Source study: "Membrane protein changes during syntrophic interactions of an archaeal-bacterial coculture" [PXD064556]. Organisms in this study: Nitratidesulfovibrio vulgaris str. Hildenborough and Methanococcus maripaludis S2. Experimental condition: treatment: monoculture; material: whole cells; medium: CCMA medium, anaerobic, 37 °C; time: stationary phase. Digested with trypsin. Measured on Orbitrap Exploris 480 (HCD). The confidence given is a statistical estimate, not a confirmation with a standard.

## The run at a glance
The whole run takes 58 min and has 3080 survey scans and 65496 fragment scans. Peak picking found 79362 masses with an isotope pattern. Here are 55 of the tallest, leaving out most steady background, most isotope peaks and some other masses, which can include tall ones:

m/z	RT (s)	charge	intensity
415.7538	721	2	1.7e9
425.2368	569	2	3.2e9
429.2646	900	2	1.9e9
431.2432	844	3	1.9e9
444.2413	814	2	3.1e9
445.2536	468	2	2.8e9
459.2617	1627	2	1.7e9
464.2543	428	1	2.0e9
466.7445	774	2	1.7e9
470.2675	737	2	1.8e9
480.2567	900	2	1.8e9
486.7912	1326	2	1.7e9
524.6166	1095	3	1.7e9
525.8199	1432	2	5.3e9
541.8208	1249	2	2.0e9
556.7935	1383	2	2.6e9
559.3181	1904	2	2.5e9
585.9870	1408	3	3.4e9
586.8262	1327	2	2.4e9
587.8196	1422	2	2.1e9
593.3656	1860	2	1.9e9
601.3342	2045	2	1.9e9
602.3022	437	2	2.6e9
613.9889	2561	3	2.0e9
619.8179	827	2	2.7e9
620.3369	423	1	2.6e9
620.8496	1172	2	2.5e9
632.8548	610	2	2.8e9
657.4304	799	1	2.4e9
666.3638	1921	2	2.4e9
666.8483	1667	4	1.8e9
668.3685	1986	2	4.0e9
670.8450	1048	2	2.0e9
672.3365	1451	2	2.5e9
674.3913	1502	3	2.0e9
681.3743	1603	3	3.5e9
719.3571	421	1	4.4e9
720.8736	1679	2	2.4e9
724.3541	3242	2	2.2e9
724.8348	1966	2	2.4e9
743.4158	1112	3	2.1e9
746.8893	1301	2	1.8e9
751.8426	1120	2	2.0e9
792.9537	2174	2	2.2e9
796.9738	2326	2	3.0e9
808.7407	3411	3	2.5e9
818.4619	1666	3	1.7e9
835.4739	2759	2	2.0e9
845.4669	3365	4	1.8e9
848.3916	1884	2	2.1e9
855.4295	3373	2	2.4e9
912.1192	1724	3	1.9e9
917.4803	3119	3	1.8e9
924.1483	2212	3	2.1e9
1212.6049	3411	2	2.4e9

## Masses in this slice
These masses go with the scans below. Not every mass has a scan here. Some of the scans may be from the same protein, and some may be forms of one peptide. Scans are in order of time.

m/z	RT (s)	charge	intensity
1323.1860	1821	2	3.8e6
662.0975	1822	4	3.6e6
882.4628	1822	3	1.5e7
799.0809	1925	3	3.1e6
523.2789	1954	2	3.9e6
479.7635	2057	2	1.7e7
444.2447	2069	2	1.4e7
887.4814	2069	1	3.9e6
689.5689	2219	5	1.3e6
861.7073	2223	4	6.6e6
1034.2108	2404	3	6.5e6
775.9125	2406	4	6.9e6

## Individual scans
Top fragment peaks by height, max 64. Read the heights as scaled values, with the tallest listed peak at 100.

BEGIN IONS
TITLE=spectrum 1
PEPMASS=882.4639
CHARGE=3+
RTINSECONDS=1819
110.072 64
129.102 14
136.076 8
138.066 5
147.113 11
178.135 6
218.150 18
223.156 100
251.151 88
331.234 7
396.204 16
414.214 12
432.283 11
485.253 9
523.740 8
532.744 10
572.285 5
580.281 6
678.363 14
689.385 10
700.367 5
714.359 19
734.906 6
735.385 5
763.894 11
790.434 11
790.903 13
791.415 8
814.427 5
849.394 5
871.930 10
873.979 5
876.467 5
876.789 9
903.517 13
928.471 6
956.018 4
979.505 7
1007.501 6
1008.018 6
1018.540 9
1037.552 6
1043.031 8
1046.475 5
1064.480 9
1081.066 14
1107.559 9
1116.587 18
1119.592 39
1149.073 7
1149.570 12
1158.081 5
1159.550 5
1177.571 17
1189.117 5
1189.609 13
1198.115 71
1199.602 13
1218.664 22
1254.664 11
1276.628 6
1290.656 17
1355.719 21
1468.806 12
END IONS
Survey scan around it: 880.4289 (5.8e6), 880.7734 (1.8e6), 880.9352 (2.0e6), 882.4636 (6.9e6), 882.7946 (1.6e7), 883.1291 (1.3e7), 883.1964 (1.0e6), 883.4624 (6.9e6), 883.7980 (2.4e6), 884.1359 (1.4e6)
Identified fragments:
m/z 147.113: y1
m/z 218.150: y2
m/z 331.234: y3
m/z 432.283: y4
m/z 689.385: y7
m/z 790.434: y8
m/z 903.517: y9
m/z 1018.540: y10
m/z 1119.592: y11
m/z 1218.664: y12
m/z 1355.719: y13
m/z 678.363: y13(2+)
m/z 1468.806: y14
m/z 734.906: y14(2+)
m/z 956.018: y18(2+)
m/z 1037.552: y19(2+)
m/z 1081.066: y20(2+)
m/z 1116.587: y21(2+)
m/z 1198.115: y22(2+)
m/z 1254.664: y23(2+)
m/z 251.151: b2
m/z 414.214: b3
m/z 485.253: b4
m/z 572.285: b5
m/z 849.394: b7
m/z 1064.480: b9
m/z 532.744: b9(2+)
m/z 1177.571: b10
m/z 1290.656: b11
m/z 714.359: b12(2+)
m/z 763.894: b13(2+)
m/z 814.427: b14(2+)
m/z 871.930: b15(2+)
m/z 928.471: b16(2+)
m/z 1007.501: b18(2+)
m/z 1043.031: b19(2+)
m/z 1107.559: b20(2+)
m/z 1158.081: b21(2+)
m/z 129.102: y1-H2O
m/z 1189.117: y22-H2O(2+)
m/z 1189.609: y22-NH3(2+)
m/z 396.204: b3-H2O
m/z 1046.475: b9-H2O
m/z 523.740: b9-H2O(2+)
m/z 1159.550: b10-H2O
m/z 580.281: b10-H2O(2+)
m/z 1149.073: b21-H2O(2+)
m/z 1149.570: b21-NH3(2+)
m/z 223.156: a2
m/z 876.789: precursor-NH3(3+)
m/z 110.072: immonium H
m/z 136.076: immonium Y
Likeliest peptide: HIYASYNNTILHVTDLTGAETIAK
Posterior probability: 99%
Protein: Small ribosomal subunit protein uS11 (rps11, Q6LXM9)

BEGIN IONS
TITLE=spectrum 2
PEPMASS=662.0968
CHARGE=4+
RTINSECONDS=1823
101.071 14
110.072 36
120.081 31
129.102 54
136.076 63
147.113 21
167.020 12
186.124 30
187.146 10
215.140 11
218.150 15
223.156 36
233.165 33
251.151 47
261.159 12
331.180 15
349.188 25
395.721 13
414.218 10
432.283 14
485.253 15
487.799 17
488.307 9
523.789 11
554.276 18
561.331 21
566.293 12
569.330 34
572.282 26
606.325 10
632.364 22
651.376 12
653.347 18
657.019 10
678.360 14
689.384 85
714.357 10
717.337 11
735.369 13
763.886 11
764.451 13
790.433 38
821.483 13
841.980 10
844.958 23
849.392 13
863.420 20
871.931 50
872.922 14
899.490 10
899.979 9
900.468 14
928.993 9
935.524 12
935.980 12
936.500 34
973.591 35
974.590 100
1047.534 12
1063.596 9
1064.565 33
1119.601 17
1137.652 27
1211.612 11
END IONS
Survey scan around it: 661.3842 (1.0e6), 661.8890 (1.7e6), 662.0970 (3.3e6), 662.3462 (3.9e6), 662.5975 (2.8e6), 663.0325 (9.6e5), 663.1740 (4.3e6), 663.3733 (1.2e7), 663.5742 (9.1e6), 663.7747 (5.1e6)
Same neutral mass as scan 1, in a different charge state and at about the same time. Recurring here: scan 1's b15(2+), y1, y2, y4, y7, y8, y11 and y13(2+).
Identified fragments:
m/z 147.113: y1
m/z 218.150: y2
m/z 432.283: y4
m/z 561.331: y5
m/z 632.364: y6
m/z 689.384: y7
m/z 790.433: y8
m/z 395.721: y8(2+)
m/z 1119.601: y11
m/z 678.360: y13(2+)
m/z 841.980: y16(2+)
m/z 251.151: b2
m/z 414.218: b3
m/z 485.253: b4
m/z 572.282: b5
m/z 849.392: b7
m/z 714.357: b12(2+)
m/z 763.886: b13(2+)
m/z 871.931: b15(2+)
m/z 129.102: y1-H2O
m/z 554.276: b5-H2O
m/z 717.337: b6-H2O
m/z 863.420: b15-NH3(2+)
m/z 223.156: a2
m/z 187.146: int(TI-CO)
m/z 215.140: int(TI)
m/z 110.072: immonium H
m/z 136.076: immonium Y
Likeliest peptide: HIYASYNNTILHVTDLTGAETIAK
Posterior probability: 99%
Protein: Small ribosomal subunit protein uS11 (rps11, Q6LXM9)

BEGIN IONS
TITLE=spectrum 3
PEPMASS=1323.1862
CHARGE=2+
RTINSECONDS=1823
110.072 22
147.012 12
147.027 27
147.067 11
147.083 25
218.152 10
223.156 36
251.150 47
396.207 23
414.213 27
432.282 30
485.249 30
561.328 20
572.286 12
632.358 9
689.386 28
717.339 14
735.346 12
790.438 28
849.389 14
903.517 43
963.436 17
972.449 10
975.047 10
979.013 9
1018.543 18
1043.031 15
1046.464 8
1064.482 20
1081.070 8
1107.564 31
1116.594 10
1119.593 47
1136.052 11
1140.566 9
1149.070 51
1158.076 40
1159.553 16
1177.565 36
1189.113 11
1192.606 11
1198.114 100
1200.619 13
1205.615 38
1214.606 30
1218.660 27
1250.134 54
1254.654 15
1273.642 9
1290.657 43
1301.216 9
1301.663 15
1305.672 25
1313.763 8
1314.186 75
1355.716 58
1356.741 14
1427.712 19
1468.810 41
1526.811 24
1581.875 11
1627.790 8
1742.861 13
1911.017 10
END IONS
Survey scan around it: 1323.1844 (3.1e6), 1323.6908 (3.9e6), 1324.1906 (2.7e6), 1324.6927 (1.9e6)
Same neutral mass as scan 2, at another charge and at about the same time. Shared peaks include scan 2's b7, y2, y4, y5, y6, y7, y8 and y11.
Identified fragments:
m/z 218.152: y2
m/z 432.282: y4
m/z 561.328: y5
m/z 632.358: y6
m/z 689.386: y7
m/z 790.438: y8
m/z 903.517: y9
m/z 1018.543: y10
m/z 1119.593: y11
m/z 1218.660: y12
m/z 1355.716: y13
m/z 1468.810: y14
m/z 1581.875: y15
m/z 1911.017: y18
m/z 1081.070: y20(2+)
m/z 1116.594: y21(2+)
m/z 1198.114: y22(2+)
m/z 1254.654: y23(2+)
m/z 251.150: b2
m/z 414.213: b3
m/z 485.249: b4
m/z 572.286: b5
m/z 735.346: b6
m/z 849.389: b7
m/z 963.436: b8
m/z 1064.482: b9
m/z 1177.565: b10
m/z 1290.657: b11
m/z 1427.712: b12
m/z 1742.861: b15
m/z 979.013: b17(2+)
m/z 1043.031: b19(2+)
m/z 1107.564: b20(2+)
m/z 1158.076: b21(2+)
m/z 1214.606: b22(2+)
m/z 1250.134: b23(2+)
m/z 1189.113: y22-H2O(2+)
m/z 396.207: b3-H2O
m/z 717.339: b6-H2O
m/z 1046.464: b9-H2O
m/z 1159.553: b10-H2O
m/z 1273.642: b11-NH3
m/z 1149.070: b21-H2O(2+)
m/z 1205.615: b22-H2O(2+)
m/z 223.156: a2
m/z 1314.186: precursor-H2O(2+)
m/z 110.072: immonium H
Likeliest peptide: HIYASYNNTILHVTDLTGAETIAK
Posterior probability: 99%
Protein: Small ribosomal subunit protein uS11 (rps11, Q6LXM9)

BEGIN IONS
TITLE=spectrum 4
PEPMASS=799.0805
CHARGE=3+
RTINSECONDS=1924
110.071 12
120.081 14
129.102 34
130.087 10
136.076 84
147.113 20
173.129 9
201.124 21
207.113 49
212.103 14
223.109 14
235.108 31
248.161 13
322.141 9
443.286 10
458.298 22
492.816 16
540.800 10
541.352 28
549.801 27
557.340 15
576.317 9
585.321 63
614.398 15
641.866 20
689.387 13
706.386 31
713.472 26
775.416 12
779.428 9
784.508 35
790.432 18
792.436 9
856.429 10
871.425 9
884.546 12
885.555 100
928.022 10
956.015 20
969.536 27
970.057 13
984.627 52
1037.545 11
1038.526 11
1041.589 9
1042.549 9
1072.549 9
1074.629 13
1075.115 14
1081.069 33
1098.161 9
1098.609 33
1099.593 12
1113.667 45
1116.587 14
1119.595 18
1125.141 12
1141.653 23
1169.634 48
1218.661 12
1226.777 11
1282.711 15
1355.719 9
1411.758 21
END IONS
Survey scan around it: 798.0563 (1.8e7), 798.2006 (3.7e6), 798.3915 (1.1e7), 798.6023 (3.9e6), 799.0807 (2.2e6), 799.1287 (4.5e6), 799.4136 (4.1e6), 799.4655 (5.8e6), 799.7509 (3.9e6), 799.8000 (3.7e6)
Relative to scan 3, the neutral mass is about 250.14 Da lighter. Shared peaks include that scan's y7, y8, y11, y12, y13, y20(2+) and y21(2+). Shifted by that mass: that scan's b4 to 235.108 (b2 here), b5 to 322.141 (b3 here).
Identified fragments:
m/z 147.113: y1
m/z 689.387: y7
m/z 790.432: y8
m/z 1119.595: y11
m/z 1218.661: y12
m/z 1355.719: y13
m/z 956.015: y18(2+)
m/z 1037.545: y19(2+)
m/z 1081.069: y20(2+)
m/z 1116.587: y21(2+)
m/z 235.108: b2
m/z 322.141: b3
m/z 129.102: y1-H2O
m/z 130.087: y1-NH3
m/z 201.124: y2-NH3
m/z 1072.549: y20-NH3(2+)
m/z 207.113: a2
m/z 110.071: immonium H
m/z 136.076: immonium Y
Likeliest peptide: YASYNNTILHVTDLTGAETIAK
Posterior probability: 90%
Protein: Small ribosomal subunit protein uS11 (rps11, Q6LXM9)

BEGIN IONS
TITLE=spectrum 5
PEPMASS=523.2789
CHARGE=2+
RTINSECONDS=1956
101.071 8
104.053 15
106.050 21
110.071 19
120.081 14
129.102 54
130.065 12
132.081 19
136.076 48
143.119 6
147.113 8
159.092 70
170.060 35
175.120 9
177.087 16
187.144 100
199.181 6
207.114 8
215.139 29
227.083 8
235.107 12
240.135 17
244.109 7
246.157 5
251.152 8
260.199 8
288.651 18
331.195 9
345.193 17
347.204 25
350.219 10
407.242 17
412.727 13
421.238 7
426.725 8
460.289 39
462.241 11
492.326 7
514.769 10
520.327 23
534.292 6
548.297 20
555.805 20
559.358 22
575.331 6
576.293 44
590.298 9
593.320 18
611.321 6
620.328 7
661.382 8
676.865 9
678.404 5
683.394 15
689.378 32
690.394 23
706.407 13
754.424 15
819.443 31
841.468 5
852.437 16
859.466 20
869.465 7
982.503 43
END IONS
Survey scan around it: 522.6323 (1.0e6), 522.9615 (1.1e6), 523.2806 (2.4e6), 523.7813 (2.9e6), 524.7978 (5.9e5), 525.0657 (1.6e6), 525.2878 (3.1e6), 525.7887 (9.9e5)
Identified fragments:
m/z 106.050: y1
m/z 177.087: y2
m/z 590.298: y5
m/z 859.466: y8
m/z 244.109: b2
m/z 593.320: b5
m/z 706.407: b6
m/z 869.465: b7
m/z 841.468: y8-H2O
m/z 421.238: y8-H2O(2+)
m/z 514.769: precursor-NH3(2+)
m/z 350.219: int(LVH)
m/z 407.242: int(GLVH)
m/z 110.071: immonium H
m/z 136.076: immonium Y
m/z 159.092: immonium W
Likeliest peptide: WGLVHIYAS
Posterior probability: 95%
Protein: Small ribosomal subunit protein uS11 (rps11, Q6LXM9)

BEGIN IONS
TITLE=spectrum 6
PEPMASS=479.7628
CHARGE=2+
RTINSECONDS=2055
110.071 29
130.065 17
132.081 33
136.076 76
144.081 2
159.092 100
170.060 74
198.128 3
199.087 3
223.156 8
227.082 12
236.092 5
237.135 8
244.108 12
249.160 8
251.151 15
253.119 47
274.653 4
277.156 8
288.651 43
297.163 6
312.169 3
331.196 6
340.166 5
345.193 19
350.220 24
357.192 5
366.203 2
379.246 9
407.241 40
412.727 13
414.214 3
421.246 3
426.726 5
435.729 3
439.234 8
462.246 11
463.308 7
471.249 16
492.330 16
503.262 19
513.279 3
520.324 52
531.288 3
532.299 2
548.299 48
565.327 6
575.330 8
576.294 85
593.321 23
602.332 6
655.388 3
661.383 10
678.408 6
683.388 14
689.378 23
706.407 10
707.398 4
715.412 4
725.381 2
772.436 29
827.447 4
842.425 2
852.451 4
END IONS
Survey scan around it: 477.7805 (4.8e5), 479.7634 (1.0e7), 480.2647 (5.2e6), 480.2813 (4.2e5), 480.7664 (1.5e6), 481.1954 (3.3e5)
Compared with scan 5, the neutral mass is about 87.03 Da lighter. Recurring here: scan 5's b2, b5 and b6. Moved by the same mass: scan 5's y5 to 503.262 (y4 here), y8 to 772.436 (y7 here).
Identified fragments:
m/z 253.119: y2
m/z 366.203: y3
m/z 503.262: y4
m/z 602.332: y5
m/z 715.412: y6
m/z 772.436: y7
m/z 244.108: b2
m/z 357.192: b3
m/z 593.321: b5
m/z 297.163: b5(2+)
m/z 706.407: b6
m/z 565.327: a5
m/z 678.408: a6
m/z 471.249: precursor-NH3(2+)
m/z 350.220: int(LVH)
m/z 407.241: int(GLVH)
m/z 414.214: int(HIY)
m/z 110.071: immonium H
m/z 136.076: immonium Y
m/z 159.092: immonium W
Likeliest peptide: WGLVHIYA
Posterior probability: 99%
Protein: Small ribosomal subunit protein uS11 (rps11, Q6LXM9)

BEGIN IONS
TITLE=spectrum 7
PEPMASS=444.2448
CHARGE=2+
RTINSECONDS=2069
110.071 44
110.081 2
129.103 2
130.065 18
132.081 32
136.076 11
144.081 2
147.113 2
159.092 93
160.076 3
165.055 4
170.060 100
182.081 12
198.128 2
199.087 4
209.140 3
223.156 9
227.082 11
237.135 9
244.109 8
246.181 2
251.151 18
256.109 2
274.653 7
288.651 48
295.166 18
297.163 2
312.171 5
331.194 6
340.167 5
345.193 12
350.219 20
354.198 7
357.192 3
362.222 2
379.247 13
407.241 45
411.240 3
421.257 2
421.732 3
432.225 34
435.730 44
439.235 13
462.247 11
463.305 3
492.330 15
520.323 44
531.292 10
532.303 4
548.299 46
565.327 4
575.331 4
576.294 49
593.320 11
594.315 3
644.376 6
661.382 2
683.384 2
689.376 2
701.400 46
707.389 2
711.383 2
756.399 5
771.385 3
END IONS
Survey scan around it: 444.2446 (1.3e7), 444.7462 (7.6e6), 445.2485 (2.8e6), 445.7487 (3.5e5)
Against scan 6, this peptide measures about 71.04 Da lighter. The peaks in common include that scan's b2, b3, b5 and b5(2+). Shifted by that mass: that scan's y2 to 182.081 (y1 here), y3 to 295.166 (y2 here), y4 to 432.225 (y3 here), y5 to 531.292 (y4 here), y6 to 644.376 (y5 here).
Identified fragments:
m/z 182.081: y1
m/z 295.166: y2
m/z 432.225: y3
m/z 531.292: y4
m/z 644.376: y5
m/z 701.400: y6
m/z 244.109: b2
m/z 357.192: b3
m/z 593.320: b5
m/z 297.163: b5(2+)
m/z 565.327: a5
m/z 435.730: precursor-NH3(2+)
m/z 350.219: int(LVH)
m/z 407.241: int(GLVH)
m/z 463.305: int(LVHI)
m/z 110.071: immonium H
m/z 136.076: immonium Y
m/z 159.092: immonium W
Likeliest peptide: WGLVHIY
Posterior probability: 99%
Protein: Small ribosomal subunit protein uS11 (rps11, Q6LXM9)

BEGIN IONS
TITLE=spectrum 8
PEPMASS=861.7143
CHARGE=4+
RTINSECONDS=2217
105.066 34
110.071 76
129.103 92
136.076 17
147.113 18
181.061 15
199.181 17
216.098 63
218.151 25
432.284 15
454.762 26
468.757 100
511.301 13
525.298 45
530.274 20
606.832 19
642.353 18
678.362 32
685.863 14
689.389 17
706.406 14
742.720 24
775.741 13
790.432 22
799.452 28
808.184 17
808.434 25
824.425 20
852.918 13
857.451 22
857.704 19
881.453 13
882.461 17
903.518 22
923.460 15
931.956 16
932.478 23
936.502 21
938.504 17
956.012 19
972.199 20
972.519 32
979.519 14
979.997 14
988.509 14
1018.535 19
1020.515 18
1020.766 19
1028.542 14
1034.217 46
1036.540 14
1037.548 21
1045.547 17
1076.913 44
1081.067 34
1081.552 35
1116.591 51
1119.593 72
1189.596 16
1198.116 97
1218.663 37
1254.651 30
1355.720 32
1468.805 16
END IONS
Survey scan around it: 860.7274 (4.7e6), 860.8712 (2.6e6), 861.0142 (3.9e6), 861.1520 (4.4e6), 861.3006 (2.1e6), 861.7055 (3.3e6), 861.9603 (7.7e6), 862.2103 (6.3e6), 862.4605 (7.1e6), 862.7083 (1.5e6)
Relative to scan 1, this peptide measures about 798.46 Da heavier. Shared peaks include scan 1's y13(2+), y14, y18(2+), y19(2+), y20(2+), y21(2+), y22(2+) and y23(2+). Moved by the same mass, divided by the ion's charge: scan 1's b9(2+) to 931.956 (b16(2+) here).
Identified fragments:
m/z 147.113: y1
m/z 218.151: y2
m/z 432.284: y4
m/z 689.389: y7
m/z 790.432: y8
m/z 903.518: y9
m/z 1018.535: y10
m/z 1119.593: y11
m/z 1218.663: y12
m/z 1355.720: y13
m/z 678.362: y13(2+)
m/z 1468.805: y14
m/z 956.012: y18(2+)
m/z 1037.548: y19(2+)
m/z 1081.067: y20(2+)
m/z 1116.591: y21(2+)
m/z 1198.116: y22(2+)
m/z 1254.651: y23(2+)
m/z 882.461: y24(3+)
m/z 972.199: y27(3+)
m/z 1034.217: y28(3+)
m/z 1076.913: y29(3+)
m/z 216.098: b2
m/z 530.274: b4
m/z 799.452: b7
m/z 936.502: b8
m/z 468.757: b8(2+)
m/z 525.298: b9(2+)
m/z 606.832: b10(2+)
m/z 642.353: b11(2+)
m/z 685.863: b12(2+)
m/z 824.425: b14(2+)
m/z 881.453: b15(2+)
m/z 931.956: b16(2+)
m/z 988.509: b17(2+)
m/z 742.720: b19(3+)
m/z 775.741: b20(3+)
m/z 129.103: y1-H2O
m/z 1028.542: y19-H2O(2+)
m/z 1189.596: y22-NH3(2+)
m/z 923.460: b16-NH3(2+)
m/z 979.519: b17-H2O(2+)
m/z 979.997: b17-NH3(2+)
m/z 1036.540: b18-NH3(2+)
m/z 857.451: precursor-NH3(4+)
m/z 110.071: immonium H
m/z 136.076: immonium Y
m/z 857.704: precursor-NH3(4+) 13C
Likeliest peptide: SQKWGLVHIYASYNNTILHVTDLTGAETIAK
Posterior probability: 90%
Protein: Small ribosomal subunit protein uS11 (rps11, Q6LXM9)

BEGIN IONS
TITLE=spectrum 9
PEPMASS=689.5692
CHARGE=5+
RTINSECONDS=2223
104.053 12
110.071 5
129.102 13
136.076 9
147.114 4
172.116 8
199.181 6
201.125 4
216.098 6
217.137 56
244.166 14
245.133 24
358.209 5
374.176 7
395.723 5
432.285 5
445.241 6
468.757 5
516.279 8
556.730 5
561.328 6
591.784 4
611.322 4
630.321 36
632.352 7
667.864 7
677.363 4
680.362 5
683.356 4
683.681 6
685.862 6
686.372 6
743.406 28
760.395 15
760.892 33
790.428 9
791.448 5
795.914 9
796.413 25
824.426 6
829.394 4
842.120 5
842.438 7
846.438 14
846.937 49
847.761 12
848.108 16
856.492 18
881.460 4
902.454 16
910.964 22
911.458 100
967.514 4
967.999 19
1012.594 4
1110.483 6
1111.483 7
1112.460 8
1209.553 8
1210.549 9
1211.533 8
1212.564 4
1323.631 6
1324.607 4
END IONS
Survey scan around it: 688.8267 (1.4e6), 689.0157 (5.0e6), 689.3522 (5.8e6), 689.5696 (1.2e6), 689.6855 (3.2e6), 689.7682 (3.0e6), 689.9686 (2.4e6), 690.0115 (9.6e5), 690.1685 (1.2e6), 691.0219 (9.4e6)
Same neutral mass as scan 8, in a different charge state and at about the same time. Recurring here: that scan's b2, b8(2+), b12(2+), b14(2+), y1, y4 and y8.
Identified fragments:
m/z 147.114: y1
m/z 432.285: y4
m/z 561.328: y5
m/z 632.352: y6
m/z 790.428: y8
m/z 395.723: y8(2+)
m/z 791.448: y15(2+)
m/z 216.098: b2
m/z 468.757: b8(2+)
m/z 685.862: b12(2+)
m/z 824.426: b14(2+)
m/z 847.761: b22(3+)
m/z 129.102: y1-H2O
m/z 201.125: y2-NH3
m/z 683.356: b6-NH3
m/z 677.363: b12-NH3(2+)
m/z 110.071: immonium H
m/z 136.076: immonium Y
Likeliest peptide: SQKWGLVHIYASYNNTILHVTDLTGAETIAK
Posterior probability: 90%
Protein: Small ribosomal subunit protein uS11 (rps11, Q6LXM9)

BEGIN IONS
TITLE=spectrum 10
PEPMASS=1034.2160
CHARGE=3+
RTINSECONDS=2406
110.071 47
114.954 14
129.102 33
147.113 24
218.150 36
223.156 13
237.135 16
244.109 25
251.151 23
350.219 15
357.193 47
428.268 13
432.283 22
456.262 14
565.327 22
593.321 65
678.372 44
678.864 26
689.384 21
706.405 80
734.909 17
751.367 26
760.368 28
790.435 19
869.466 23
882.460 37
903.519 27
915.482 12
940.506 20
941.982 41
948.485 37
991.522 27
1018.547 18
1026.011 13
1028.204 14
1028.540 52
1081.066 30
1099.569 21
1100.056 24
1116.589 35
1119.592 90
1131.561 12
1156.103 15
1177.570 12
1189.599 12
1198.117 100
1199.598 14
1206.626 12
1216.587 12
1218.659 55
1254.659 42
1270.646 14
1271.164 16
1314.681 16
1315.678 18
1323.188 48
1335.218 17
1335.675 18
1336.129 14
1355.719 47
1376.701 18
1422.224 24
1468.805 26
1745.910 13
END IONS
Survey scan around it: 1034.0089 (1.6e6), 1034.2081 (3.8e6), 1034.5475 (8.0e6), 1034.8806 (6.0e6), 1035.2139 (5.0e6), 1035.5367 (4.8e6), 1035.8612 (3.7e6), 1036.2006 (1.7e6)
Compared with scan 9, the neutral mass is about 343.18 Da lighter. Shared peaks include scan 9's y1, y4 and y8. Moved by the same mass: that scan's y5 to 218.150 (y2 here).
Identified fragments:
m/z 147.113: y1
m/z 218.150: y2
m/z 432.283: y4
m/z 689.384: y7
m/z 790.435: y8
m/z 903.519: y9
m/z 1018.547: y10
m/z 1119.592: y11
m/z 1218.659: y12
m/z 1355.719: y13
m/z 678.372: y13(2+)
m/z 1468.805: y14
m/z 734.909: y14(2+)
m/z 1081.066: y20(2+)
m/z 1116.589: y21(2+)
m/z 1198.117: y22(2+)
m/z 1254.659: y23(2+)
m/z 1323.188: y24(2+)
m/z 915.482: y25(3+)
m/z 244.109: b2
m/z 357.193: b3
m/z 456.262: b4
m/z 593.321: b5
m/z 706.405: b6
m/z 869.466: b7
m/z 940.506: b8
m/z 760.368: b13(2+)
m/z 1745.910: b15
m/z 941.982: b16(2+)
m/z 991.522: b17(2+)
m/z 1099.569: b19(2+)
m/z 1156.103: b20(2+)
m/z 1206.626: b21(2+)
m/z 1270.646: b23(2+)
m/z 129.102: y1-H2O
m/z 1189.599: y22-NH3(2+)
m/z 1314.681: y24-NH3(2+)
m/z 751.367: b13-H2O(2+)
m/z 1376.701: b25-H2O(2+)
m/z 428.268: a4
m/z 565.327: a5
m/z 1028.204: precursor-H2O(3+)
m/z 1028.540: precursor-NH3(3+)
m/z 223.156: int(HI-CO)
m/z 237.135: int(VH)
m/z 251.151: int(HI)
m/z 350.219: int(LVH)
m/z 110.071: immonium H
Likeliest peptide: WGLVHIYASYNNTILHVTDLTGAETIAK
Posterior probability: 99%
Protein: Small ribosomal subunit protein uS11 (rps11, Q6LXM9)

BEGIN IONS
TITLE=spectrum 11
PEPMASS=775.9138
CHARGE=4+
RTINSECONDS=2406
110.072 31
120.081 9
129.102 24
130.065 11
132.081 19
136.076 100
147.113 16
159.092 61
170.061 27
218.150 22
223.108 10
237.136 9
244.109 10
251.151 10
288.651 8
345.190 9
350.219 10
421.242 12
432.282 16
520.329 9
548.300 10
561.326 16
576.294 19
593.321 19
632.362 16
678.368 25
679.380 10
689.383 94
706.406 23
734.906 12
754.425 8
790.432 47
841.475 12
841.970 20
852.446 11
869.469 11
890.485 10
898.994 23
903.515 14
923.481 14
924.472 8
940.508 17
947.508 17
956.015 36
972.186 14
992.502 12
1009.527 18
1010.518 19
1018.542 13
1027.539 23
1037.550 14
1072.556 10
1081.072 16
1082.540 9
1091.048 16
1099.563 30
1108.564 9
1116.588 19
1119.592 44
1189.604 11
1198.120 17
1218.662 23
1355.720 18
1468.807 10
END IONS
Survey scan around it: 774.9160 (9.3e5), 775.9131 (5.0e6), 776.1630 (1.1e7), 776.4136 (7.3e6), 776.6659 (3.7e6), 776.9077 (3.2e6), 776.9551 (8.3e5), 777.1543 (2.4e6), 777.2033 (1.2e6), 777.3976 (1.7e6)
The same neutral mass as scan 10, in a different charge state and at about the same time. Shared peaks include that scan's y12, y13, y13(2+), y14, y14(2+), y20(2+), y21(2+) and y22(2+).
Identified fragments:
m/z 147.113: y1
m/z 218.150: y2
m/z 432.282: y4
m/z 561.326: y5
m/z 632.362: y6
m/z 689.383: y7
m/z 790.432: y8
m/z 903.515: y9
m/z 1018.542: y10
m/z 1119.592: y11
m/z 1218.662: y12
m/z 1355.720: y13
m/z 678.368: y13(2+)
m/z 1468.807: y14
m/z 734.906: y14(2+)
m/z 841.970: y16(2+)
m/z 898.994: y17(2+)
m/z 956.015: y18(2+)
m/z 1037.550: y19(2+)
m/z 1081.072: y20(2+)
m/z 1116.588: y21(2+)
m/z 1198.120: y22(2+)
m/z 972.186: y27(3+)
m/z 244.109: b2
m/z 593.321: b5
m/z 706.406: b6
m/z 869.469: b7
m/z 940.508: b8
m/z 1027.539: b9
m/z 1099.563: b19(2+)
m/z 129.102: y1-H2O
m/z 890.485: y17-NH3(2+)
m/z 947.508: y18-NH3(2+)
m/z 1072.556: y20-NH3(2+)
m/z 1189.604: y22-NH3(2+)
m/z 1009.527: b9-H2O
m/z 1091.048: b19-NH3(2+)
m/z 841.475: a7
m/z 237.136: int(VH)
m/z 251.151: int(HI)
m/z 350.219: int(LVH)
m/z 110.072: immonium H
m/z 136.076: immonium Y
m/z 159.092: immonium W
Likeliest peptide: WGLVHIYASYNNTILHVTDLTGAETIAK
Posterior probability: 99%
Protein: Small ribosomal subunit protein uS11 (rps11, Q6LXM9)

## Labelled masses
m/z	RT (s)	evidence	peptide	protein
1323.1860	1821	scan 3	HIYASYNNTILHVTDLTGAETIAK	rps11
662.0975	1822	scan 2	HIYASYNNTILHVTDLTGAETIAK	rps11
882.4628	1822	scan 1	HIYASYNNTILHVTDLTGAETIAK	rps11
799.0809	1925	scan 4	YASYNNTILHVTDLTGAETIAK	rps11
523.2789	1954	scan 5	WGLVHIYAS	rps11
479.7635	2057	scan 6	WGLVHIYA	rps11
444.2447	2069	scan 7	WGLVHIY	rps11
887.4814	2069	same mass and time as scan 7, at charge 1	WGLVHIY	rps11
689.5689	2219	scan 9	SQKWGLVHIYASYNNTILHVTDLTGAETIAK	rps11
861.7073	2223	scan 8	SQKWGLVHIYASYNNTILHVTDLTGAETIAK	rps11
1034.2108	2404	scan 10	WGLVHIYASYNNTILHVTDLTGAETIAK	rps11
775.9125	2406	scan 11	WGLVHIYASYNNTILHVTDLTGAETIAK	rps11

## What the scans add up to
- Scans 1, 2, 3, 4, 5, 6, 7, 8, 9, 10 and 11: 7 peptides of Small ribosomal subunit protein uS11 (rps11, Q6LXM9). These scans cover residues 2-32 of its 124 residues.